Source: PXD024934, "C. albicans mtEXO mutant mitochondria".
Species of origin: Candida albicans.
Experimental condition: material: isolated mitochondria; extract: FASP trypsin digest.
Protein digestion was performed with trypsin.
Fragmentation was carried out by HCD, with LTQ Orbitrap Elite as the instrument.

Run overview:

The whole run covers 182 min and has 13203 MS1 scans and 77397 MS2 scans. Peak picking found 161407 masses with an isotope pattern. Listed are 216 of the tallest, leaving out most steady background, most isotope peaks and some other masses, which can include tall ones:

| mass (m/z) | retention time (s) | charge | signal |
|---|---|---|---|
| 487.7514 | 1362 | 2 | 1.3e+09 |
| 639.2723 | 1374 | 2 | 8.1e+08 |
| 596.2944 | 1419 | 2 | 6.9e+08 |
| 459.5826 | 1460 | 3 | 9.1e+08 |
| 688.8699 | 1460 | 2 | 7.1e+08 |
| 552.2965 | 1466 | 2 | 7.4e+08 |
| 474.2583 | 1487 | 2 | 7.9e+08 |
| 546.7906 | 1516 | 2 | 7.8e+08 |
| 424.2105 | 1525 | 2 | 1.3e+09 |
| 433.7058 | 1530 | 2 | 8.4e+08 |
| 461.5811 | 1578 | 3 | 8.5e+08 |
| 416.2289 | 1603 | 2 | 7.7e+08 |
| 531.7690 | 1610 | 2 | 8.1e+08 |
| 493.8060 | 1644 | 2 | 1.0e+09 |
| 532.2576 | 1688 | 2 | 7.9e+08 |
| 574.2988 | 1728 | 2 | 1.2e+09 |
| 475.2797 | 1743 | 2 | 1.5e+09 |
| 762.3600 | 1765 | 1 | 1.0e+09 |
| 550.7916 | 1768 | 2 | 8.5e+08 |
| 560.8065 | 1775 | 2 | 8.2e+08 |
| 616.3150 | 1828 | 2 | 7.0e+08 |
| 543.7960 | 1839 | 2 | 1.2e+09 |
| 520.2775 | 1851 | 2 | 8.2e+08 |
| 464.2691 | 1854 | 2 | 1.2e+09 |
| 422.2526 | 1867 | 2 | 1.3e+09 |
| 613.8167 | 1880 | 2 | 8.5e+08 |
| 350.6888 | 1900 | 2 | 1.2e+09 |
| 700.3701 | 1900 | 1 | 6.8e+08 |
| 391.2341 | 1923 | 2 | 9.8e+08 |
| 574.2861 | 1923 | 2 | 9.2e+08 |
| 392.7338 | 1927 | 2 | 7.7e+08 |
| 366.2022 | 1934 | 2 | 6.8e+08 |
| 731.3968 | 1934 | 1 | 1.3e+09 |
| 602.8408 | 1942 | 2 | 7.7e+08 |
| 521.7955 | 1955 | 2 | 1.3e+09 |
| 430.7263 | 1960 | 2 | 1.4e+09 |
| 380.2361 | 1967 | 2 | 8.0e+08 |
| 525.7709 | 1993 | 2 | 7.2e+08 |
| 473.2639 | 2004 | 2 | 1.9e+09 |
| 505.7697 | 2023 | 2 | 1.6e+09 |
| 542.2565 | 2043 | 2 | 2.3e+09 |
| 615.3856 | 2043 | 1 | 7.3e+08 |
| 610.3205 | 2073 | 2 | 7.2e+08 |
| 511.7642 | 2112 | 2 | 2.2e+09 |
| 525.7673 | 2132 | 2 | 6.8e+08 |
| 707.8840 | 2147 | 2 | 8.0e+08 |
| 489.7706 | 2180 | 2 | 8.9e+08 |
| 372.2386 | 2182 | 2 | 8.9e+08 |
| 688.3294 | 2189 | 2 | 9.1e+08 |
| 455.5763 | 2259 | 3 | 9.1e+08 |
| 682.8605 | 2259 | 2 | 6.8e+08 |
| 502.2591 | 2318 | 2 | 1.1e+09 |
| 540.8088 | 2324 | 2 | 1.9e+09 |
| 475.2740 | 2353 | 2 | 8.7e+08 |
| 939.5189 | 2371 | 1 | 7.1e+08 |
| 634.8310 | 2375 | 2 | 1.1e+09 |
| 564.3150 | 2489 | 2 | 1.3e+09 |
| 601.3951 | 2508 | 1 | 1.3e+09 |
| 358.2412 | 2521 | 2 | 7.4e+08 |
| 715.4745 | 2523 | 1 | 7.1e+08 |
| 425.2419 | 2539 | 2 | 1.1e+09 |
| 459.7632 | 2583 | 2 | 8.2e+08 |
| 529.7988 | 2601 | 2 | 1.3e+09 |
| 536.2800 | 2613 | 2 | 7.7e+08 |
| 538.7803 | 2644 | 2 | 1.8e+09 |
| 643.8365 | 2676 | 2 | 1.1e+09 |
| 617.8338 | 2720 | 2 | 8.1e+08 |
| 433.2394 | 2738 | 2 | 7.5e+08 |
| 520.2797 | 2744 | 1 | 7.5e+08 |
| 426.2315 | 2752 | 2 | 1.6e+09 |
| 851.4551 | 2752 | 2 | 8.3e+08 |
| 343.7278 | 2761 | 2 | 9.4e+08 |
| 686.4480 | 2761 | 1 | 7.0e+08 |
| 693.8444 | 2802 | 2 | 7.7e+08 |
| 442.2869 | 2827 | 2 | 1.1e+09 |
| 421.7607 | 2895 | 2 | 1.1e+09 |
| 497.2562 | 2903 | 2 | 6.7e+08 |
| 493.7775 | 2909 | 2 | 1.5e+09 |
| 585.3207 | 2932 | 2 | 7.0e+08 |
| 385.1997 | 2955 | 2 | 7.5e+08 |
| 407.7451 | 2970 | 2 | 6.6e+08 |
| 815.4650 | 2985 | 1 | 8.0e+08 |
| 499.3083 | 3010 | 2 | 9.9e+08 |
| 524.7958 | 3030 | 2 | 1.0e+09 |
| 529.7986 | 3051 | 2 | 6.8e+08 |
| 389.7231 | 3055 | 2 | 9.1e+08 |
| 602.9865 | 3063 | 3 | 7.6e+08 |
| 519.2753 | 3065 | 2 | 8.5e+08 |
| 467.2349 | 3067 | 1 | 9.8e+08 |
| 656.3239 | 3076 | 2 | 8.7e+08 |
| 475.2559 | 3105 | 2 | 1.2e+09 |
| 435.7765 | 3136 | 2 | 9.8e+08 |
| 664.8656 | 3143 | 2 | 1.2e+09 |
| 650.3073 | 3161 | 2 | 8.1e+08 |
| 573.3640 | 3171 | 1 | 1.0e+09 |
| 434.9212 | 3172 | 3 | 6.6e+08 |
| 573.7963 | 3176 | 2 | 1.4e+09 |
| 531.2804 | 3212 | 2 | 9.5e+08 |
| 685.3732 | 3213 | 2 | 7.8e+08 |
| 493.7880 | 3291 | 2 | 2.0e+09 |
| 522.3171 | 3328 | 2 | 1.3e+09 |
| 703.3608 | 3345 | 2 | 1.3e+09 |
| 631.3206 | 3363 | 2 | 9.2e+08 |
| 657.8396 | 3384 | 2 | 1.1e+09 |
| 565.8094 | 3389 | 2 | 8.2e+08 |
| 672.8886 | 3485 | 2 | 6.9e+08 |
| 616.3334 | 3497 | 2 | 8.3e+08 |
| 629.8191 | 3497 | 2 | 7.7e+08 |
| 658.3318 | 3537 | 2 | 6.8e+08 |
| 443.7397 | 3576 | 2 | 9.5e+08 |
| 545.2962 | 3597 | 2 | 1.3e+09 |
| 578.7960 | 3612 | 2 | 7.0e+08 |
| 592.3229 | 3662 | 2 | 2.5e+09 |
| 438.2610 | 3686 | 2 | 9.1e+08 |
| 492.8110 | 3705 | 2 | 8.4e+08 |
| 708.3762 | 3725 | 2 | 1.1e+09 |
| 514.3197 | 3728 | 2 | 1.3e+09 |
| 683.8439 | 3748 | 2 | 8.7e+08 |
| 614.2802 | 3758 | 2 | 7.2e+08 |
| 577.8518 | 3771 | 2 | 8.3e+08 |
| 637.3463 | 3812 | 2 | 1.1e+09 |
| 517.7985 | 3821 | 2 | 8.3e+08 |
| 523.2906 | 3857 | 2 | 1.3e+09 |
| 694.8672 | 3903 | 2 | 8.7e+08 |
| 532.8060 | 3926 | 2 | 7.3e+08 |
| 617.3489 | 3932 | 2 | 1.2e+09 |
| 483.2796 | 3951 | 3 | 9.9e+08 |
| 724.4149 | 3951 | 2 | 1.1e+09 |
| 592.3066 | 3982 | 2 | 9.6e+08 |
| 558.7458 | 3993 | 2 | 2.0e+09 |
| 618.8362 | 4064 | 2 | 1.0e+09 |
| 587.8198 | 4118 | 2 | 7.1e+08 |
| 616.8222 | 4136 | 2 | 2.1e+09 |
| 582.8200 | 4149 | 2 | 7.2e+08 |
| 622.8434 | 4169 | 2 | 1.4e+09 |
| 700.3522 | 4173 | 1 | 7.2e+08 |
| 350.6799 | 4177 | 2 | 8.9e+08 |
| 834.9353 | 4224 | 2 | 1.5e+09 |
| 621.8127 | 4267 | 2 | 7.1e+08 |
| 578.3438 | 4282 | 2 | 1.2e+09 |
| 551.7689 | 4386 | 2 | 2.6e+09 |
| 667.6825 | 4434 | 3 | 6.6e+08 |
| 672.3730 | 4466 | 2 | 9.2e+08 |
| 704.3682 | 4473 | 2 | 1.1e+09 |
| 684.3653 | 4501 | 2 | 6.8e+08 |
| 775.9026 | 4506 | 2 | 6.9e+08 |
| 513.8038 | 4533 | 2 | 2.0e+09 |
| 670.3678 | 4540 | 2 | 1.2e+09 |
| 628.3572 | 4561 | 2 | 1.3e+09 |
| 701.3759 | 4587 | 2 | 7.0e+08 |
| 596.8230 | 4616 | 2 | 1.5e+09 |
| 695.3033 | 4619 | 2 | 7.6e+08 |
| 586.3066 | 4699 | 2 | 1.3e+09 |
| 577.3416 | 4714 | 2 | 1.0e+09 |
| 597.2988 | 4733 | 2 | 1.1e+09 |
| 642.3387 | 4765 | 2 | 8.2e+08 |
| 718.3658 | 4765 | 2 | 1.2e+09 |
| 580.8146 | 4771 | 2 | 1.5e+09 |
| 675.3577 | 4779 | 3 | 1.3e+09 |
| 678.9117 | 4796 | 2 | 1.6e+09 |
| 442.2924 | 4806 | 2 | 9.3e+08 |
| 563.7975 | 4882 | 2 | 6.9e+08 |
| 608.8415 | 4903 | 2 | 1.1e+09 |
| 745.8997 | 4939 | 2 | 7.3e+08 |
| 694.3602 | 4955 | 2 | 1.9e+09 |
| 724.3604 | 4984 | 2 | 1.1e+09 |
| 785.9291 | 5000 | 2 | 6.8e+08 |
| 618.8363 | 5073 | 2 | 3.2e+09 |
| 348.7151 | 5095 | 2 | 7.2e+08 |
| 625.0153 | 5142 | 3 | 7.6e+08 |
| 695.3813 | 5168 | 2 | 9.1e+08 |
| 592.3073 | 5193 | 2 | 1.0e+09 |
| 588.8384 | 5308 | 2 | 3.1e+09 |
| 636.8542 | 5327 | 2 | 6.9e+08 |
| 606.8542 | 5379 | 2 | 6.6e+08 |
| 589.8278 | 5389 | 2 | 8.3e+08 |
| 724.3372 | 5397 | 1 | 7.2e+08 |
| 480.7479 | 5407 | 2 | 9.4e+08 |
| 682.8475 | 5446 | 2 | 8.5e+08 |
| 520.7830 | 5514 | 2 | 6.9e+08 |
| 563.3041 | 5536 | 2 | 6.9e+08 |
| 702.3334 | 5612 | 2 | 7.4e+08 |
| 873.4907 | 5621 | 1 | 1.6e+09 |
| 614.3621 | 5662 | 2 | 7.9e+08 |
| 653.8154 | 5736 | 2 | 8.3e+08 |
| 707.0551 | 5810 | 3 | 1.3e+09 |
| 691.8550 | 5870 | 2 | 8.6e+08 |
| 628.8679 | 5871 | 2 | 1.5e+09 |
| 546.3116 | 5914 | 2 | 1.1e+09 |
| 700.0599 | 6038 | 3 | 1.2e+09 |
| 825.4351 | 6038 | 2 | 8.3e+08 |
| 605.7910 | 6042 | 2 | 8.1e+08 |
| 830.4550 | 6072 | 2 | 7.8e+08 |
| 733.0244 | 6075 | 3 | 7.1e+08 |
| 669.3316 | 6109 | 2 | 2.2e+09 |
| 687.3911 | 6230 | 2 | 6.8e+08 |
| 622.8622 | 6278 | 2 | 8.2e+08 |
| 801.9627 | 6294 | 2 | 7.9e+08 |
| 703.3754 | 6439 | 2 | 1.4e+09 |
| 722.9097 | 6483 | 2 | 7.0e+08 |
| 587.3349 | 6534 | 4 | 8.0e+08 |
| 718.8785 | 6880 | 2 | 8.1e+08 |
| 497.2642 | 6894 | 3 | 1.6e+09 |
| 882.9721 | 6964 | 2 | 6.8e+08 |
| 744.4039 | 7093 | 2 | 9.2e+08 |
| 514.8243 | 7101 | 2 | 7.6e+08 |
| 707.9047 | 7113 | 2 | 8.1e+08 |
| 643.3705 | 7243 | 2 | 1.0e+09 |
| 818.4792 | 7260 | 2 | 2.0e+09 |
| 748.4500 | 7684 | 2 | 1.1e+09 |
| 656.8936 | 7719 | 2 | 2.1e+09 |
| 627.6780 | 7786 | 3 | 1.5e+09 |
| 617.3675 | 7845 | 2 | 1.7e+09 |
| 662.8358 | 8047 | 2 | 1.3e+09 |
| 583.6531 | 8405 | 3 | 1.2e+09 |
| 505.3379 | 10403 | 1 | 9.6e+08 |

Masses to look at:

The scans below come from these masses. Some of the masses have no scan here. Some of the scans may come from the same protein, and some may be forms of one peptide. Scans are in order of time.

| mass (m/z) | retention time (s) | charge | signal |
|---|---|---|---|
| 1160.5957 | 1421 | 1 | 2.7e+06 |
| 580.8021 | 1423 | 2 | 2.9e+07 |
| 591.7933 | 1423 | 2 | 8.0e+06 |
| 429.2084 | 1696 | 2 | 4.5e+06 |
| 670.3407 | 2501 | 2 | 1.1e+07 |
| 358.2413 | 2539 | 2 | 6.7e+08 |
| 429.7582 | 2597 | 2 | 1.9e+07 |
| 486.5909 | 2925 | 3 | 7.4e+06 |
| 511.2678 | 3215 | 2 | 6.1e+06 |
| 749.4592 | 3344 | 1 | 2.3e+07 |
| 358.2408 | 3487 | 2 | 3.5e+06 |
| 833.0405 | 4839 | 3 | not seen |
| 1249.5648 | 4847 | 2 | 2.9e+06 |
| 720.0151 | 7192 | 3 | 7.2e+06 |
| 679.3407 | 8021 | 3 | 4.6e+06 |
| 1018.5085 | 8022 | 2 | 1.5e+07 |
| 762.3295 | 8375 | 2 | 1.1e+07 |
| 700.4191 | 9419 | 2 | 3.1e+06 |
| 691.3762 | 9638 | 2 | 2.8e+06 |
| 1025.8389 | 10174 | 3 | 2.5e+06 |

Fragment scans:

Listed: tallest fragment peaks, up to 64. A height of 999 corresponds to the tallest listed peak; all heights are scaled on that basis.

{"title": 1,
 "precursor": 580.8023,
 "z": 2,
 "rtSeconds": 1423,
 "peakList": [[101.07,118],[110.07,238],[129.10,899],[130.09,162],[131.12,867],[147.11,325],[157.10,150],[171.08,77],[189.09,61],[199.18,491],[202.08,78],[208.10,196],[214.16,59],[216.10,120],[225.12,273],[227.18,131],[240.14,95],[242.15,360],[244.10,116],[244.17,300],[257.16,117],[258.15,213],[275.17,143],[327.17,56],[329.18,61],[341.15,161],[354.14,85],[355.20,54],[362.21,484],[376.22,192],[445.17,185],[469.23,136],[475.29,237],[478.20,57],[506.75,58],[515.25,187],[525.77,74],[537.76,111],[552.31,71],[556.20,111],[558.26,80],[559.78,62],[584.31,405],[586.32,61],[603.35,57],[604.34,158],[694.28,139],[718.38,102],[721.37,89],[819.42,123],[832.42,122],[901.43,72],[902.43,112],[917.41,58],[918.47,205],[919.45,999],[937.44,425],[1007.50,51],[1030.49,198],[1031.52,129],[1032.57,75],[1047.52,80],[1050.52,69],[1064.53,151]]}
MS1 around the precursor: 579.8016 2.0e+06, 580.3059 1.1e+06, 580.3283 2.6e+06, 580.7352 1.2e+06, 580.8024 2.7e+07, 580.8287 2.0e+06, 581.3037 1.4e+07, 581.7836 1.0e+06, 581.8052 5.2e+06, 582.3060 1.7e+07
Ranking: {"LQSNNELSQK": "99%"}
Source protein: V-type ATPase assembly factor PKR1 (CAALFM_CR03430WA, A0A1D8PSF9)
Peaks accounted for: 919.45: y8, 129.10: y1-H2O, 362.21: y3, 242.15: b2, 147.11: y1, 225.12: b2-NH3, 475.29: y4, 258.15: y2-NH3, 1030.49: y9-NH3, 515.25: y9-H2O++, 445.17: int SNNE, 130.09: y1-NH3, 604.34: y5, 275.17: y2, 832.42: y7, 101.07: imm Q, 257.16: y2-H2O, 902.43: y8-NH3, 718.38: y6, 1047.52: y9, 329.18: b3, 586.32: y5-H2O, 214.16: a2

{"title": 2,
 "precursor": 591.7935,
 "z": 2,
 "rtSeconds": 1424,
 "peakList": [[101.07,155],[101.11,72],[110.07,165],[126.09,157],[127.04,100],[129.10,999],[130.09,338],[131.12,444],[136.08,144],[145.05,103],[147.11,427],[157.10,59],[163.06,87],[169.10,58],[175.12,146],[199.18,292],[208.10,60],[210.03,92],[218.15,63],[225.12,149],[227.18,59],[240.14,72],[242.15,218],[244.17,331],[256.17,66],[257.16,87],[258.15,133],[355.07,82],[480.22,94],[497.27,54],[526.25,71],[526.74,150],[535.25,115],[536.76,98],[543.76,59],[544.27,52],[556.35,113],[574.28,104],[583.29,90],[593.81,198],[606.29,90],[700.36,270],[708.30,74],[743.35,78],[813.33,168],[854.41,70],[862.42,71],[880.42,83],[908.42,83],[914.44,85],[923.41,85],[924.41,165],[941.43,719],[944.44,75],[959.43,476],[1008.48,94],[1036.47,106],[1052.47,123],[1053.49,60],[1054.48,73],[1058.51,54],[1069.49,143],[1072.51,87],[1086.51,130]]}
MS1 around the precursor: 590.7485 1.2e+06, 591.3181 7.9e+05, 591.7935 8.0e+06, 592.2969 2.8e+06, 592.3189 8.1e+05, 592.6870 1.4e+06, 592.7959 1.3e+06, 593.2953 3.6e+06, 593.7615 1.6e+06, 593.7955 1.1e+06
Relative to scan 1, this peptide measures about 21.98 Da heavier. Shared peaks include that scan's b2 and y1. Moved by the same mass: that scan's y7 to 854.41, y8 to 941.43, y9 to 1069.49.
Ranking: {"LQSNNELSQK, carrying a sodium ion in place of a proton (+21.982 Da) at an undetermined site": "90%"}
Source protein: V-type ATPase assembly factor PKR1 (CAALFM_CR03430WA, A0A1D8PSF9)
Peaks accounted for: 129.10: y1-H2O, 941.43: y8, 147.11: y1, 130.09: y1-NH3, 242.15: b2, 924.41: y8-NH3, 101.07: imm Q, 526.74: y9-NH3++, 225.12: b2-NH3, 1069.49: y9, 258.15: y2-NH3, 1052.47: y9-NH3, 535.25: y9++, 1036.47: b9, 1008.48: a9, 257.16: y2-H2O, 908.42: b8, 880.42: a8, 708.30: b6, 101.11: imm K, 526.25: y9-H2O++, 854.41: y7

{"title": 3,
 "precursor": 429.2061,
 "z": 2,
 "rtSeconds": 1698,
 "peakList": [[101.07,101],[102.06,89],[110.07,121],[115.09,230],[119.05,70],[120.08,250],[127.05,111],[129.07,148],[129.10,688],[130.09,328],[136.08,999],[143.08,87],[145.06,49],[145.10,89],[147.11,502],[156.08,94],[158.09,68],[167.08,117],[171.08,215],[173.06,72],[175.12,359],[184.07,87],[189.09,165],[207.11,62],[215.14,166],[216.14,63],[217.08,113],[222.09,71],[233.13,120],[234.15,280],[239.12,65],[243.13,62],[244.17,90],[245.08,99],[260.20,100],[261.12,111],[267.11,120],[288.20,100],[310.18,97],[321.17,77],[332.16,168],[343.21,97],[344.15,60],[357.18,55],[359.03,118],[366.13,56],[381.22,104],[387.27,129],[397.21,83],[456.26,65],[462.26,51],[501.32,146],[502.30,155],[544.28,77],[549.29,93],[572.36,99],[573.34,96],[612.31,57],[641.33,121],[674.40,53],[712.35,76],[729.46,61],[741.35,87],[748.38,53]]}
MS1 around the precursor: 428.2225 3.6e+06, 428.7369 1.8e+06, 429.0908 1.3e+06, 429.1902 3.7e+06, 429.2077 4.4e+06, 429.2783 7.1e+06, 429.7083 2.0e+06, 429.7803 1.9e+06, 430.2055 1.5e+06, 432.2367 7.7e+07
Ranking: {"TDPYAYK": "99%"}
Source protein: Mitochondrial intermembrane space cysteine motif-containing protein MIX23 (CAALFM_C600360CA, A0A1D8PPE1)
Peaks accounted for: 136.08: imm Y, 129.10: y1-H2O, 147.11: y1, 130.09: y1-NH3, 332.16: int PYA, 189.09: a2, 641.33: y5, 217.08: b2, 381.22: y3, 310.18: y2, 321.17: y5++, 544.28: y4

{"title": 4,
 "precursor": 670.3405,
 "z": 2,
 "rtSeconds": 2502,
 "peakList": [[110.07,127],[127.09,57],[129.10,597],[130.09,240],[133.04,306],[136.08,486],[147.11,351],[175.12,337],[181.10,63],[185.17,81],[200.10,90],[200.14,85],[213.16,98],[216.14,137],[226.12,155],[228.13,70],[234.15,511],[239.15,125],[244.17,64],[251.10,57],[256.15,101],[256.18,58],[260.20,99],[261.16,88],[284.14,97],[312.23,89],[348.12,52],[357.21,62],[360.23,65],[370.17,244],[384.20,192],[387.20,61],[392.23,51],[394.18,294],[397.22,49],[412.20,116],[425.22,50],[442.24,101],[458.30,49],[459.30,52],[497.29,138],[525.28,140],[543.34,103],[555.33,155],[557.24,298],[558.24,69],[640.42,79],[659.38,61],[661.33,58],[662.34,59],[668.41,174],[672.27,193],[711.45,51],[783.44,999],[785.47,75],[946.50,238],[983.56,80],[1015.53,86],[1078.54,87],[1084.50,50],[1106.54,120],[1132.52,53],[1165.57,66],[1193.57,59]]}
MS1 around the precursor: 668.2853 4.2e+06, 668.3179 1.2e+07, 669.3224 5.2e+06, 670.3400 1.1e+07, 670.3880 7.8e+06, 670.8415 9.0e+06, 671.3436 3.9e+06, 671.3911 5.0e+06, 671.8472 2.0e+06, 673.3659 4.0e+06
Ranking: {"VRGEIIDYC[+57.0215]SK": "99%"}
Source protein: Mitochondrial intermembrane space cysteine motif-containing protein MIX23 (CAALFM_C600360CA, A0A1D8PPE1)
Peaks accounted for: 783.44: b7, 129.10: y1-H2O, 234.15: y2, 136.08: imm Y, 147.11: y1, 133.04: imm C(cam), 557.24: y4, 394.18: y3, 130.09: y1-NH3, 946.50: b8, 672.27: y5, 668.41: b6, 555.33: b5, 216.14: y2-H2O, 239.15: b2-NH3, 1106.54: b9, 442.24: b4, 1078.54: a9, 640.42: a6, 1165.57: a10, 1193.57: b10, 661.33: precursor-H2O++, 256.18: b2, 392.23: b7++, 425.22: b4-NH3, 1084.50: y9

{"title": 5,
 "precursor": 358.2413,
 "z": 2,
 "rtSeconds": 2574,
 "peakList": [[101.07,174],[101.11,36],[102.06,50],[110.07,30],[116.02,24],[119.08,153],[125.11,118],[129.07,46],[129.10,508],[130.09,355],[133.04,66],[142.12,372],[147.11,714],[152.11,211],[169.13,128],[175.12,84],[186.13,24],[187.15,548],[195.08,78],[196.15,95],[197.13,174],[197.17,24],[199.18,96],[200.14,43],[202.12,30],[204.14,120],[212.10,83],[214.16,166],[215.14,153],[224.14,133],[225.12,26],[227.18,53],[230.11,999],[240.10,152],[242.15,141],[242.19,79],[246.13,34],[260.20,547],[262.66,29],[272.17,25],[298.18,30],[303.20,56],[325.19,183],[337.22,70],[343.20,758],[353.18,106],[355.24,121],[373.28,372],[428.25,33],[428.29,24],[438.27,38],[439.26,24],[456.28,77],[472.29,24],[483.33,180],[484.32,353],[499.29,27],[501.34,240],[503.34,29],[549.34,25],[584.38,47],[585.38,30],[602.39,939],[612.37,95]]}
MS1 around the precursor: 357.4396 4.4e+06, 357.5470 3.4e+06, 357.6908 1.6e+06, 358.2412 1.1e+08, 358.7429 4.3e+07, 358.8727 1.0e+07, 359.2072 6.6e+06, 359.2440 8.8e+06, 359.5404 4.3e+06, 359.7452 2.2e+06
Ranking: {"SAIALLK": "50%", "none of these": "50%"}
Source protein: Cas4p (CAS4, A0A1D8PJ86), if the peptide is right
Peaks accounted for: 343.20: b4, 147.11: y1, 260.20: y2, 129.10: y1-H2O, 373.28: y3, 130.09: y1-NH3, 325.19: b4-H2O, 242.19: y2-H2O, 456.28: b5, 438.27: b5-H2O, 101.11: imm K

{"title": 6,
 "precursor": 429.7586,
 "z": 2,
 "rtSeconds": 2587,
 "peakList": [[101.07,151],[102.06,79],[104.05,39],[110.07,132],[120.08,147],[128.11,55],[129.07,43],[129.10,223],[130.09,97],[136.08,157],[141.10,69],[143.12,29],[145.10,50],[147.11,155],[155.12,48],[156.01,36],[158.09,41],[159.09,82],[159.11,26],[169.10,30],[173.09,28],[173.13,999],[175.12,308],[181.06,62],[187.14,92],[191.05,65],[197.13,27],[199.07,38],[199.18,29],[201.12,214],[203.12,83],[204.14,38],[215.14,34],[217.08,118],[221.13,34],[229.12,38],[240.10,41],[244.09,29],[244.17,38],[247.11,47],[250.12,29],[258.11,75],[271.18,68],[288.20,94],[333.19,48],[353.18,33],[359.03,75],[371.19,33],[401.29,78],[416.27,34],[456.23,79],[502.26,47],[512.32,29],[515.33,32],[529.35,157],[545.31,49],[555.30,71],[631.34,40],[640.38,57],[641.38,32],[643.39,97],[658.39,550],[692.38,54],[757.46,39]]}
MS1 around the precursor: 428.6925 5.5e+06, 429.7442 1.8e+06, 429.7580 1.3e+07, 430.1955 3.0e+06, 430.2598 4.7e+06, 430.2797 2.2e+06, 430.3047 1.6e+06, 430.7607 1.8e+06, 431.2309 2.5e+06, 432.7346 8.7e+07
Ranking: {"TVEQIIR": "99%"}
Source protein: Mitochondrial intermembrane space cysteine motif-containing protein MIX23 (CAALFM_C600360CA, A0A1D8PPE1)
Peaks accounted for: 173.13: a2, 658.39: y5, 175.12: y1, 201.12: b2, 529.35: y4, 101.07: imm Q, 288.20: y2, 102.06: imm E, 401.29: y3, 258.11: int EQ, 271.18: y2-NH3, 640.38: y5-H2O, 158.09: y1-NH3, 240.10: int EQ-H2O, 757.46: y6, 229.12: int VE, 371.19: int EQI, 353.18: int EQI-H2O, 512.32: y4-NH3

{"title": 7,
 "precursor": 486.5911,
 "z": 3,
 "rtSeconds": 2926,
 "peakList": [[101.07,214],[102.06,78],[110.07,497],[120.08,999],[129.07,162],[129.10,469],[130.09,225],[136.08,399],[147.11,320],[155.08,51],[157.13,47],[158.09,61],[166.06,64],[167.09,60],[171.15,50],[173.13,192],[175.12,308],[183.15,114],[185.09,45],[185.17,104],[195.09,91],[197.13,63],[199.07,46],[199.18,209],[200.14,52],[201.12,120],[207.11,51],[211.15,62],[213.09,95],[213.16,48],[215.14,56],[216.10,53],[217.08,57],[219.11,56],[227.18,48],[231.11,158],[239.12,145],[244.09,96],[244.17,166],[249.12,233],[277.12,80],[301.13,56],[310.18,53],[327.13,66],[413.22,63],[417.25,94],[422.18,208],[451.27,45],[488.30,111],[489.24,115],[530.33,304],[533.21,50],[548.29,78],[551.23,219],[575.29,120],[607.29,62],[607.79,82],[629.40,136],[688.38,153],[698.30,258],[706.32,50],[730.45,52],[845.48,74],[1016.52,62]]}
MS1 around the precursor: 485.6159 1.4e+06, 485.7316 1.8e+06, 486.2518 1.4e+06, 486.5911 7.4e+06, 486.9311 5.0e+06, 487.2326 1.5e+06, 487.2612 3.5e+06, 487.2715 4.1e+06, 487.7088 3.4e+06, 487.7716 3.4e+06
Ranking: {"LIQDYHLNANTR": "90%"}
Source protein: Ribosomal RNA-processing protein 42 (RRP42, A0A1D8PLY1)
Peaks accounted for: 110.07: imm H, 136.08: imm Y, 175.12: y1, 101.07: imm Q, 199.18: a2, 688.38: y6, 575.29: y5, 607.79: y10-NH3++, 413.22: y7++, 607.29: y10-H2O++, 158.09: y1-NH3, 227.18: b2

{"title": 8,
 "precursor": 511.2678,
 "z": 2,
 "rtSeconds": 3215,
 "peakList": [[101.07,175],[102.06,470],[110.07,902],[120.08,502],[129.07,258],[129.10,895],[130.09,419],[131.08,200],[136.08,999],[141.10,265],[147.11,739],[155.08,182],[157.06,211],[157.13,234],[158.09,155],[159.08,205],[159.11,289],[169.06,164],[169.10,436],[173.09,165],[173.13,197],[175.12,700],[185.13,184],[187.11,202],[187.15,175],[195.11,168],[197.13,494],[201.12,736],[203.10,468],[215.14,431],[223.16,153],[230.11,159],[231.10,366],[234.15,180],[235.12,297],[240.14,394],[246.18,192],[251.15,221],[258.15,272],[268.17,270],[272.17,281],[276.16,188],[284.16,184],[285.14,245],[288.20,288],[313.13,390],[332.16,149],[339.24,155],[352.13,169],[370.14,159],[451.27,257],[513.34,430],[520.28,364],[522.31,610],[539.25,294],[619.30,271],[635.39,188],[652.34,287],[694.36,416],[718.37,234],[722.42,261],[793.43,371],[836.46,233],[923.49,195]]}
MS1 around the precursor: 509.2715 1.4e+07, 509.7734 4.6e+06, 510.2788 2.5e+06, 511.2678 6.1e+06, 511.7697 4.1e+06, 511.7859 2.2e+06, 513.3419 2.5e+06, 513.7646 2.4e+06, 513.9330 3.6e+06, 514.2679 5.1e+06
Ranking: {"SDPAYIIDK": "25%", "none of these": "75%"}
Source protein: Cas4p (CAS4, A0A1D8PJ86), if the peptide is right
Peaks accounted for: 136.08: imm Y, 129.10: y1-H2O, 147.11: y1, 130.09: y1-NH3, 722.42: y6
Probably mixed in: VSALLSSSMK, 2+, precursor 511.78. Ions: 187.11: b2, 258.15: b3, 539.25: y5, 652.34: y6, 923.49: y9

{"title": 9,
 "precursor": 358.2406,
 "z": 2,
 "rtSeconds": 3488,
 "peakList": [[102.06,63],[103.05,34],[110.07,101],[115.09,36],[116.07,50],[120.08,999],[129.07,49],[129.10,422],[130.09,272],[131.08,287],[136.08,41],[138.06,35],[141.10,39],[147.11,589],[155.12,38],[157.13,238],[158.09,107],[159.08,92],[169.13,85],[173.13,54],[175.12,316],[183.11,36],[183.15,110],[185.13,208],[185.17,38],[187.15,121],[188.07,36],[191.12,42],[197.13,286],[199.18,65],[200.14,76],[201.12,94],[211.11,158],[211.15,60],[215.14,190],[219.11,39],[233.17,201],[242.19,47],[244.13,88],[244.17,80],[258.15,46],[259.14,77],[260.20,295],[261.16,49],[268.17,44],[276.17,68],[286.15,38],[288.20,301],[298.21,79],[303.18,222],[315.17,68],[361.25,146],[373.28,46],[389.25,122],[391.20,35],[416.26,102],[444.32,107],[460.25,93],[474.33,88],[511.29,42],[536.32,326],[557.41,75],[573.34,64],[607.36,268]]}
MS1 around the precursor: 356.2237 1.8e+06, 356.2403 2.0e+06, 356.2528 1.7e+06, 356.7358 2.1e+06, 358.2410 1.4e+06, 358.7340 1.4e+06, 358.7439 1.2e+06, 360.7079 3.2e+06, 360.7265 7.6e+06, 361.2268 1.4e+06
Ranking: {"SAIALLK": "99%"}
Source protein: Cas4p (CAS4, A0A1D8PJ86)
Peaks accounted for: 147.11: y1, 129.10: y1-H2O, 260.20: y2, 131.08: a2, 130.09: y1-NH3, 444.32: y4, 159.08: b2, 244.17: a3, 298.21: int IAL, 557.41: y5, 242.19: y2-H2O, 373.28: y3

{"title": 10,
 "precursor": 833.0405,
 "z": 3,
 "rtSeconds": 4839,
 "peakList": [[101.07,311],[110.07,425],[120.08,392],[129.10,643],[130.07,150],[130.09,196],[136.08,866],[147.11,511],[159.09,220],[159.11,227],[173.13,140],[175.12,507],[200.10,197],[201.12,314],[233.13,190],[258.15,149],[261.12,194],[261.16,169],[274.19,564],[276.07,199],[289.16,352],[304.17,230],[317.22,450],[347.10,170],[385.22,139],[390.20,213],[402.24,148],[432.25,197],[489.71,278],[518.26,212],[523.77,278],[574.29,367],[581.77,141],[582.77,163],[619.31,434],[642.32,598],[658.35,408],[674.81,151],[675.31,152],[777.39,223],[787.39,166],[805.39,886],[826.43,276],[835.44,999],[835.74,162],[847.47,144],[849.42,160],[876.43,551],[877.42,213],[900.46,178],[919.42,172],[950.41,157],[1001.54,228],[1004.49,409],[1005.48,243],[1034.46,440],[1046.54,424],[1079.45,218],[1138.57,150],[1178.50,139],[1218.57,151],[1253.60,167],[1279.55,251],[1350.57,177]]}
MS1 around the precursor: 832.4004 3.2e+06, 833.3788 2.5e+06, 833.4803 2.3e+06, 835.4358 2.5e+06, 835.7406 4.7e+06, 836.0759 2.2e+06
Ranking: {"RIDEQYAQC[+57.0215]DALDNWTQNEK": "99%"}
Source protein: Mitochondrial intermembrane space cysteine motif-containing protein MIX23 (CAALFM_C600360CA, A0A1D8PPE1)
Peaks accounted for: 805.39: b6, 136.08: imm Y, 129.10: y1-H2O, 642.32: b5, 876.43: b7, 147.11: y1, 1034.46: y8, 619.31: y5, 1004.49: b8, 101.07: imm Q, 1279.55: b10, 777.39: a6, 159.09: imm W, 390.20: y3, 518.26: y4, 130.09: y1-NH3, 1350.57: b11, 919.42: y7, 347.10: int C[+57.0215]DA, 1218.57: y10, 130.07: y2-NH3++, 258.15: y2-H2O, 385.22: b3

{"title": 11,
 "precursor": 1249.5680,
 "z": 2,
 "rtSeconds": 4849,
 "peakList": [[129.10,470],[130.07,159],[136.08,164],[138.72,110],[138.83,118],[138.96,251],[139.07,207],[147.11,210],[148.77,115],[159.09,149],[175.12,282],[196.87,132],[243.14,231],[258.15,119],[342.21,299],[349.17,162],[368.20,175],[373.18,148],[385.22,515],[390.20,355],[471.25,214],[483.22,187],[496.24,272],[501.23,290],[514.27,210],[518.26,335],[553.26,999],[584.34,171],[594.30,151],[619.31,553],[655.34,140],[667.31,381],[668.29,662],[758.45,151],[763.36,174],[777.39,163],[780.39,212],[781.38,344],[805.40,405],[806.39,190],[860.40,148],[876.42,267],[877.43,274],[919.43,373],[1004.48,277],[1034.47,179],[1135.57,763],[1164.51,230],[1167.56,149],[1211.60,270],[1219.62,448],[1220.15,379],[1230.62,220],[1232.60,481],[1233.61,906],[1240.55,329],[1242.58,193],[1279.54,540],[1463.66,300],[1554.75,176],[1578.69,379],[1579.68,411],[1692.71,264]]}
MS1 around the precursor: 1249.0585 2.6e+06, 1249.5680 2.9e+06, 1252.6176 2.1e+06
Ranking: {"RIDEQYAQC[+57.0215]DALDNWTQNEK isolated at M+1": "99%"}
Source protein: Mitochondrial intermembrane space cysteine motif-containing protein MIX23 (CAALFM_C600360CA, A0A1D8PPE1)
Peaks accounted for: 619.31: y5, 1279.54: b10, 385.22: b3, 129.10: y1-H2O, 1579.68: b13 isotope, 805.40: b6, 667.31: y11++, 1578.69: b13, 919.43: y7, 390.20: y3, 518.26: y4, 1240.55: precursor-NH3++, 1463.66: b12, 501.23: y4-NH3, 1004.48: b8, 877.43: b7 isotope, 876.42: b7, 1692.71: b14, 1164.51: b9, 147.11: y1, 514.27: b4, 1034.47: y8, 368.20: b3-NH3, 136.08: imm Y, 777.39: a6, 159.09: imm W, 373.18: y3-NH3, 258.15: y2-H2O

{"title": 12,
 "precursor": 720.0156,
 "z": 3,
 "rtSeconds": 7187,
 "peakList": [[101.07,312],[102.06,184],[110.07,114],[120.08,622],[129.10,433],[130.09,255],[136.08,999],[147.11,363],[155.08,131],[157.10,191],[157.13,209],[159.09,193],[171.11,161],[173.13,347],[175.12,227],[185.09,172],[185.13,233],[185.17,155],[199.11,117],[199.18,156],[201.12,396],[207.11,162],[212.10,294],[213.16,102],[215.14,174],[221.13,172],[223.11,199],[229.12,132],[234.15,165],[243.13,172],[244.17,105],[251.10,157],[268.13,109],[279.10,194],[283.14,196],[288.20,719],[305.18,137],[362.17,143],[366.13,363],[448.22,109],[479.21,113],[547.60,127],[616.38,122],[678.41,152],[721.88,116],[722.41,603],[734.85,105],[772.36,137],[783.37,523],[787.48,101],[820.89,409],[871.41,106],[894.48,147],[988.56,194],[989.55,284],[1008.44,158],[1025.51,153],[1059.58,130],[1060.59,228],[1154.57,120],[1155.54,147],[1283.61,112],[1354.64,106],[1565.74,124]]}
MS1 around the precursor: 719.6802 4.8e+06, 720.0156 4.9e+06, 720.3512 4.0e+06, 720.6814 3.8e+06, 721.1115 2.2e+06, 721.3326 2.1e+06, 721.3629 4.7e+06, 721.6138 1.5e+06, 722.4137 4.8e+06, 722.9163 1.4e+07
Ranking: {"LSYDLPNAEEMTDKFDLR isolated at M+1": "99%"}
Source protein: Mitochondrial intermembrane space cysteine motif-containing protein MIX23 (CAALFM_C600360CA, A0A1D8PPE1)
Peaks accounted for: 136.08: imm Y, 288.20: y2, 120.08: imm F, 783.37: y13++, 201.12: b2, 366.13: int SYD, 173.13: a2, 175.12: y1, 283.14: int PNA, 102.06: imm E, 1025.51: y8, 678.41: y5, 894.48: y7, 1565.74: y13, 1154.57: y9, 479.21: b4, 1283.61: y10, 1354.64: y11, 734.85: y12++

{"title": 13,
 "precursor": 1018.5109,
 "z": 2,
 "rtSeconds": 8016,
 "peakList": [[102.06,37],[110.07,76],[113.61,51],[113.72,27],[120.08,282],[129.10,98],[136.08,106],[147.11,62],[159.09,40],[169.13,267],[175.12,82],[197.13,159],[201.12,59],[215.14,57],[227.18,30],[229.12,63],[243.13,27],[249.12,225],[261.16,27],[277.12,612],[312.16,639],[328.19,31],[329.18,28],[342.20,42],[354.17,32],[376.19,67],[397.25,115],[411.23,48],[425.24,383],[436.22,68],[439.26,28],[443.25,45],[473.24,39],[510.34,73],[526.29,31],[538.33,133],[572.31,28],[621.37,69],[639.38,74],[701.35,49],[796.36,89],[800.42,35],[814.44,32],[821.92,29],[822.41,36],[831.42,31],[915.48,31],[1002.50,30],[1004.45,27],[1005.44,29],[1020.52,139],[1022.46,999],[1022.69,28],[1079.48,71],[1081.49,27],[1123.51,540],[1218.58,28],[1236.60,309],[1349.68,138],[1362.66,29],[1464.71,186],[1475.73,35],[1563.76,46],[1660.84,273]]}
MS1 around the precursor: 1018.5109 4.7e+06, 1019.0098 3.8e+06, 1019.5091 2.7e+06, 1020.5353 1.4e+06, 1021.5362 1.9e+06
Ranking: {"FEVPVDLLTPESC[+57.0215]ISSSR": "99%"}
Source protein: Mitochondrial intermembrane space cysteine motif-containing protein MIX23 (CAALFM_C600360CA, A0A1D8PPE1)
Peaks accounted for: 1022.46: y9, 312.16: int PVD, 277.12: b2, 1123.51: y10, 425.24: int EVPV, 1236.60: y11, 120.08: imm F, 1660.84: y15, 169.13: int VP-CO, 249.12: a2, 1464.71: y13, 197.13: int VP, 1349.68: y12, 538.33: int PVDLL, 796.36: y7, 175.12: y1, 639.38: int PVDLLT, 436.22: y4, 376.19: b3, 229.12: int EV, 201.12: int IS, 215.14: int LT, 411.23: int VPVD, 443.25: int DLLT, 342.20: int DLL, 473.24: b4, 102.06: imm E, 822.41: y15-NH3++, 800.42: b7, 328.19: int VDL, 227.18: int LL, 821.92: y15-H2O++, 1005.44: y9-NH3, 1218.58: y11-H2O, 572.31: b5, 1004.45: y9-H2O

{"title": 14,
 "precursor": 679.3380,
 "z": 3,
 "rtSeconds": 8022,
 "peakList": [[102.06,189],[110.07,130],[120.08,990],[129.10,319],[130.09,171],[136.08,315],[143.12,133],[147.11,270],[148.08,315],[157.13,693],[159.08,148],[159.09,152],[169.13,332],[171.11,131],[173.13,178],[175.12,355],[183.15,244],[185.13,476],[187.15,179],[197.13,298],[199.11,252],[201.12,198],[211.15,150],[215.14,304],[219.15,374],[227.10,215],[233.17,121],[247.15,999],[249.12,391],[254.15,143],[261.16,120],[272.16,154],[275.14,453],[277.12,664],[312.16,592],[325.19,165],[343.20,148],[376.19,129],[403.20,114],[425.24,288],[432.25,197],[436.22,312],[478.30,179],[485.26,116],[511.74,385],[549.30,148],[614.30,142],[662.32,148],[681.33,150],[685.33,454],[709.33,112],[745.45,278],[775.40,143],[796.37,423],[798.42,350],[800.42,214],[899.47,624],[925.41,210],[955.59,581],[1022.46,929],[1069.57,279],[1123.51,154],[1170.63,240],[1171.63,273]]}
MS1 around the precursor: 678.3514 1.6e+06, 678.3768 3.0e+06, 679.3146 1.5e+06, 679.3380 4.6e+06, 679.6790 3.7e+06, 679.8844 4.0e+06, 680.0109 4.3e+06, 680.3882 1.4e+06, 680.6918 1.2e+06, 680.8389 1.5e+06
Same neutral mass as scan 13, in a different charge state and at about the same time. The peaks in common include that scan's b2, b3, b7, y1, y4, y7, y9 and y10.
Ranking: {"FEVPVDLLTPESC[+57.0215]ISSSR": "90%"}
Source protein: Mitochondrial intermembrane space cysteine motif-containing protein MIX23 (CAALFM_C600360CA, A0A1D8PPE1)
Peaks accounted for: 120.08: imm F, 1022.46: y9, 277.12: b2, 312.16: int PVD, 796.37: y7, 249.12: a2, 511.74: y9++, 175.12: y1, 436.22: y4, 800.42: b7, 925.41: y8, 102.06: imm E, 1123.51: y10, 549.30: y5, 376.19: b3, 709.33: y6

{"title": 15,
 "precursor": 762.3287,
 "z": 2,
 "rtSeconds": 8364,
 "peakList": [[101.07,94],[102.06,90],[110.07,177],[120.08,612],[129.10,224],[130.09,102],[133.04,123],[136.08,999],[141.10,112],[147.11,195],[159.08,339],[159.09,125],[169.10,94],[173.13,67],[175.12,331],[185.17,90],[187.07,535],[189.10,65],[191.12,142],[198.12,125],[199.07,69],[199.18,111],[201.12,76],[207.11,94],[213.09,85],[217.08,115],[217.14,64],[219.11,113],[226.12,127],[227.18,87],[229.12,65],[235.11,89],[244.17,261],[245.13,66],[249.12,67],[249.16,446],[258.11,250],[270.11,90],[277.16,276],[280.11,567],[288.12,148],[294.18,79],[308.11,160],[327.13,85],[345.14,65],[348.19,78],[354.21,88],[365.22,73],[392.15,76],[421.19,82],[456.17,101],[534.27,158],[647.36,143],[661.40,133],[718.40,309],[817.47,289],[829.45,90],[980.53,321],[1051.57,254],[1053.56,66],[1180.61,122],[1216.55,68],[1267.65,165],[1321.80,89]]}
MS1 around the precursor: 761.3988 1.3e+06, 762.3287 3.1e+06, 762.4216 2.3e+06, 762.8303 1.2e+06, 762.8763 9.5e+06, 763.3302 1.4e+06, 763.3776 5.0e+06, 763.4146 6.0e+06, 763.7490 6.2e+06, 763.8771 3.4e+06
Ranking: {"C[+57.0215]FYQDWMQAFK": "90%"}
Source protein: Mitochondrial intermembrane space cysteine motif-containing protein MIX23 (CAALFM_C600360CA, A0A1D8PPE1)
Peaks accounted for: 136.08: imm Y, 120.08: imm F, 280.11: a2, 277.16: y2-NH3, 129.10: y1-H2O, 147.11: y1, 308.11: b2, 159.09: imm W, 133.04: a1, 130.09: y1-NH3, 101.07: imm Q, 294.18: y2, 348.19: y3-NH3, 365.22: y3, 1216.55: y9
Probably mixed in: DAASEAYVAILMDR, 2+, precursor 762.88. Ions: 175.12: y1, 187.07: b2, 258.11: b3, 345.14: b4, 421.19: y3, 534.27: y4, 647.36: y5, 718.40: y6, 817.47: y7, 980.53: y8, 1051.57: y9, 1180.61: y10, 1267.65: y11

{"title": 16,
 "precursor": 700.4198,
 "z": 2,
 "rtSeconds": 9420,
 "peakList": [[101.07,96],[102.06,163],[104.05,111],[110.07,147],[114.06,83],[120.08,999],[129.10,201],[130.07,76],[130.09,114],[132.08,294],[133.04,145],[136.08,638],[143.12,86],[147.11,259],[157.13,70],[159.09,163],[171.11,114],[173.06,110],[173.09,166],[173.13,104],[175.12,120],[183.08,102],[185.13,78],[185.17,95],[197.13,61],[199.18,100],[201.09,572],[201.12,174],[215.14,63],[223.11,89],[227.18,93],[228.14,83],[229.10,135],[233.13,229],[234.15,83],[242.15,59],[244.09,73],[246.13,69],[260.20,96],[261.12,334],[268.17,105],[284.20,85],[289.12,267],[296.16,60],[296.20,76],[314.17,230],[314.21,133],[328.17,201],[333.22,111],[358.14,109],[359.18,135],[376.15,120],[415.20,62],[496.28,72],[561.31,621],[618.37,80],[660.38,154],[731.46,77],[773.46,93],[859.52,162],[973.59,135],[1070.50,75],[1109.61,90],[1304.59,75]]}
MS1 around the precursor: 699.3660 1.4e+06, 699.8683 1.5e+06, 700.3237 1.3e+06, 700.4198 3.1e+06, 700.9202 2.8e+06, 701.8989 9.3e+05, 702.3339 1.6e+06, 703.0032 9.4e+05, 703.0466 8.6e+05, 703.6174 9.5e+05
Ranking: {"EAILSLLVPMVSK": "99%"}
Source protein: Cas4p (CAS4, A0A1D8PJ86)
Peaks accounted for: 561.31: y5, 201.09: b2, 147.11: y1, 314.17: b3, 129.10: y1-H2O, 328.17: int VPM, 173.09: a2, 102.06: a1, 660.38: y6, 973.59: y9, 314.21: int ILS, 130.09: y1-NH3, 104.05: imm M, 333.22: y3, 183.08: b2-H2O, 773.46: y7, 234.15: y2, 296.20: int ILS-H2O, 496.28: b5-H2O, 415.20: int PMVS, 296.16: b3-H2O

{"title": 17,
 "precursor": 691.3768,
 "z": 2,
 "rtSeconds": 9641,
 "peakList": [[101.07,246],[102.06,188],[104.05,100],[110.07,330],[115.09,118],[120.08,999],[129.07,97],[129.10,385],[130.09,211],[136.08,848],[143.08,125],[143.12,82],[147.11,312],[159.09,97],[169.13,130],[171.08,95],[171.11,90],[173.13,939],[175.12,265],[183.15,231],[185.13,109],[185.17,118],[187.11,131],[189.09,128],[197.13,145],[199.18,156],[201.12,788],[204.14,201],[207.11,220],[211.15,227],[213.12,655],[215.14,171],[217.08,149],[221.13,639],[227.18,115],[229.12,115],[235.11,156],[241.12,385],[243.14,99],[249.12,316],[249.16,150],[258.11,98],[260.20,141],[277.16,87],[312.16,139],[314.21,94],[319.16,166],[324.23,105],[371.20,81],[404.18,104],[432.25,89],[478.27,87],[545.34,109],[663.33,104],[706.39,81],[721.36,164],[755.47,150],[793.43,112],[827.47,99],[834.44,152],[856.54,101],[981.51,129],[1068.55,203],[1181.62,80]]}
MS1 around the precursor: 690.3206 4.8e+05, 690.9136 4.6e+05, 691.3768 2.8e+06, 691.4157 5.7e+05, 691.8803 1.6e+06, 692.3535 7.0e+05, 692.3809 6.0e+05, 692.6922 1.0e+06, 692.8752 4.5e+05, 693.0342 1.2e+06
Ranking: {"SLLSFLDQSMLK": "99%"}
Source protein: Cas4p (CAS4, A0A1D8PJ86)
Peaks accounted for: 120.08: imm F, 173.13: a2, 201.12: b2, 129.10: y1-H2O, 147.11: y1, 101.07: imm Q, 130.09: y1-NH3, 1068.55: y9, 721.36: y6, 834.44: y7, 260.20: y2, 981.51: y8, 104.05: imm M, 314.21: b3, 478.27: y4, 1181.62: y10

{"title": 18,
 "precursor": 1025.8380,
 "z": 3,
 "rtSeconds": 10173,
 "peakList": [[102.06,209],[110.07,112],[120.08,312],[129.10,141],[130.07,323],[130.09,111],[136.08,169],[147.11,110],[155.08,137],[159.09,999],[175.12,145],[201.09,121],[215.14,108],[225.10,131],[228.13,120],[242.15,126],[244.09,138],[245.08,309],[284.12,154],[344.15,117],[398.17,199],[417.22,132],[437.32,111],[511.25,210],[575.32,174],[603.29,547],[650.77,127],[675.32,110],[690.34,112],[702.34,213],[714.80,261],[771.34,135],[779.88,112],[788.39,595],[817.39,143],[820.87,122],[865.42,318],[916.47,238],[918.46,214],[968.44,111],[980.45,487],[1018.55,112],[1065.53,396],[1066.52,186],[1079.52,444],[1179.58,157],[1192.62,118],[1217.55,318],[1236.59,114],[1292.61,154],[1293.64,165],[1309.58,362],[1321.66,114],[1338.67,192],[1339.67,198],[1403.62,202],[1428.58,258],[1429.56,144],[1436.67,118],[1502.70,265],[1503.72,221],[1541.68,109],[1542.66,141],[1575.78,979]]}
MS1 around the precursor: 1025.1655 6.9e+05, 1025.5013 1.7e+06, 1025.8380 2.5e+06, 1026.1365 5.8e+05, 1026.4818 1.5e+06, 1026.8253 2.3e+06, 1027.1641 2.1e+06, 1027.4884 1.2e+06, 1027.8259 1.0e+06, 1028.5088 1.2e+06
Ranking: {"LPLLISDVN[+0.9840]DEEIAELPTFSDDWENAK isolated at M+1": "40%", "LPLLISDVNDEEIAELPTFSDDWENAK isolated at M+2": "15%", "none of these": "45%"}
Source protein: Ribosomal RNA-processing protein 42 (RRP42, A0A1D8PLY1), if the peptide is right
Peaks accounted for under the best match: 159.09: imm W, 1309.58: y11, 120.08: imm F, 102.06: imm E, 1339.67: b12, 129.10: y1-H2O, 1192.62: b11-H2O, 1321.66: b12-H2O, 437.32: b4, 130.09: y1-NH3, 147.11: y1

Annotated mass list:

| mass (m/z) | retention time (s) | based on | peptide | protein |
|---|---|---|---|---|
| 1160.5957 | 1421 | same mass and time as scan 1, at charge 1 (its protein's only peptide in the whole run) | LQSNNELSQK | V-type ATPase assembly factor PKR1 (A0A1D8PSF9) (rests on one peptide) |
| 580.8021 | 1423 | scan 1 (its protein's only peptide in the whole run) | LQSNNELSQK | V-type ATPase assembly factor PKR1 (A0A1D8PSF9) (rests on one peptide) |
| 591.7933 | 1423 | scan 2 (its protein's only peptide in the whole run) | LQSNNELSQK plus a sodium ion in place of a proton (+21.982 Da), site not determined | V-type ATPase assembly factor PKR1 (A0A1D8PSF9) (rests on one peptide) |
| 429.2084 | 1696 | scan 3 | TDPYAYK | Mitochondrial intermembrane space cysteine motif-containing protein MIX23 (A0A1D8PPE1) |
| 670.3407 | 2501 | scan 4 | VRGEIIDYC[+57.0215]SK | Mitochondrial intermembrane space cysteine motif-containing protein MIX23 (A0A1D8PPE1) |
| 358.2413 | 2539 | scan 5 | SAIALLK (uncertain) | CAS4, if the peptide is right |
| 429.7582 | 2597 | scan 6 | TVEQIIR | Mitochondrial intermembrane space cysteine motif-containing protein MIX23 (A0A1D8PPE1) |
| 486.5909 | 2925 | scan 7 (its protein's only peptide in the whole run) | LIQDYHLNANTR | RRP42 (rests on one peptide) |
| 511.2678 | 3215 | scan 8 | SDPAYIIDK (only a guess) | CAS4, if the peptide is right |
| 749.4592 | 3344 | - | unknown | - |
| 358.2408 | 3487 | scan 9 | SAIALLK | CAS4 |
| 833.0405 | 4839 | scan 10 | RIDEQYAQC[+57.0215]DALDNWTQNEK | Mitochondrial intermembrane space cysteine motif-containing protein MIX23 (A0A1D8PPE1) |
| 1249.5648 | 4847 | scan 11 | RIDEQYAQC[+57.0215]DALDNWTQNEK isolated at M+1 | Mitochondrial intermembrane space cysteine motif-containing protein MIX23 (A0A1D8PPE1) |
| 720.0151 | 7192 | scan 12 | LSYDLPNAEEMTDKFDLR isolated at M+1 | Mitochondrial intermembrane space cysteine motif-containing protein MIX23 (A0A1D8PPE1) |
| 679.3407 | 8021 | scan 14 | FEVPVDLLTPESC[+57.0215]ISSSR | Mitochondrial intermembrane space cysteine motif-containing protein MIX23 (A0A1D8PPE1) |
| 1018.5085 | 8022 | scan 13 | FEVPVDLLTPESC[+57.0215]ISSSR | Mitochondrial intermembrane space cysteine motif-containing protein MIX23 (A0A1D8PPE1) |
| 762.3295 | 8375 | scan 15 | C[+57.0215]FYQDWMQAFK | Mitochondrial intermembrane space cysteine motif-containing protein MIX23 (A0A1D8PPE1) |
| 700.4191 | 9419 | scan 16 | EAILSLLVPMVSK | CAS4 |
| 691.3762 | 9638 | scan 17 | SLLSFLDQSMLK | CAS4 |
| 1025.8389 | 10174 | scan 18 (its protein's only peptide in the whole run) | LPLLISDVN[+0.9840]DEEIAELPTFSDDWENAK isolated at M+1 (only a guess) | RRP42, if the peptide is right (rests on one peptide) |

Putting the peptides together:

- Scans 3, 4, 6, 10, 11, 12, 13, 14 and 15: 7 peptides of Mitochondrial intermembrane space cysteine motif-containing protein MIX23 (CAALFM_C600360CA, A0A1D8PPE1). These scans cover residues 9-26, 68-78, 98-122, 127-153 and 164-174 of its 181 residues.
- Scans 9, 16 and 17: 3 peptides of Cas4p (CAS4, A0A1D8PJ86). These scans cover residues 1760-1766, 1832-1844 and 2144-2155 of its 2830 residues. Scans 5 and 8 may belong here too.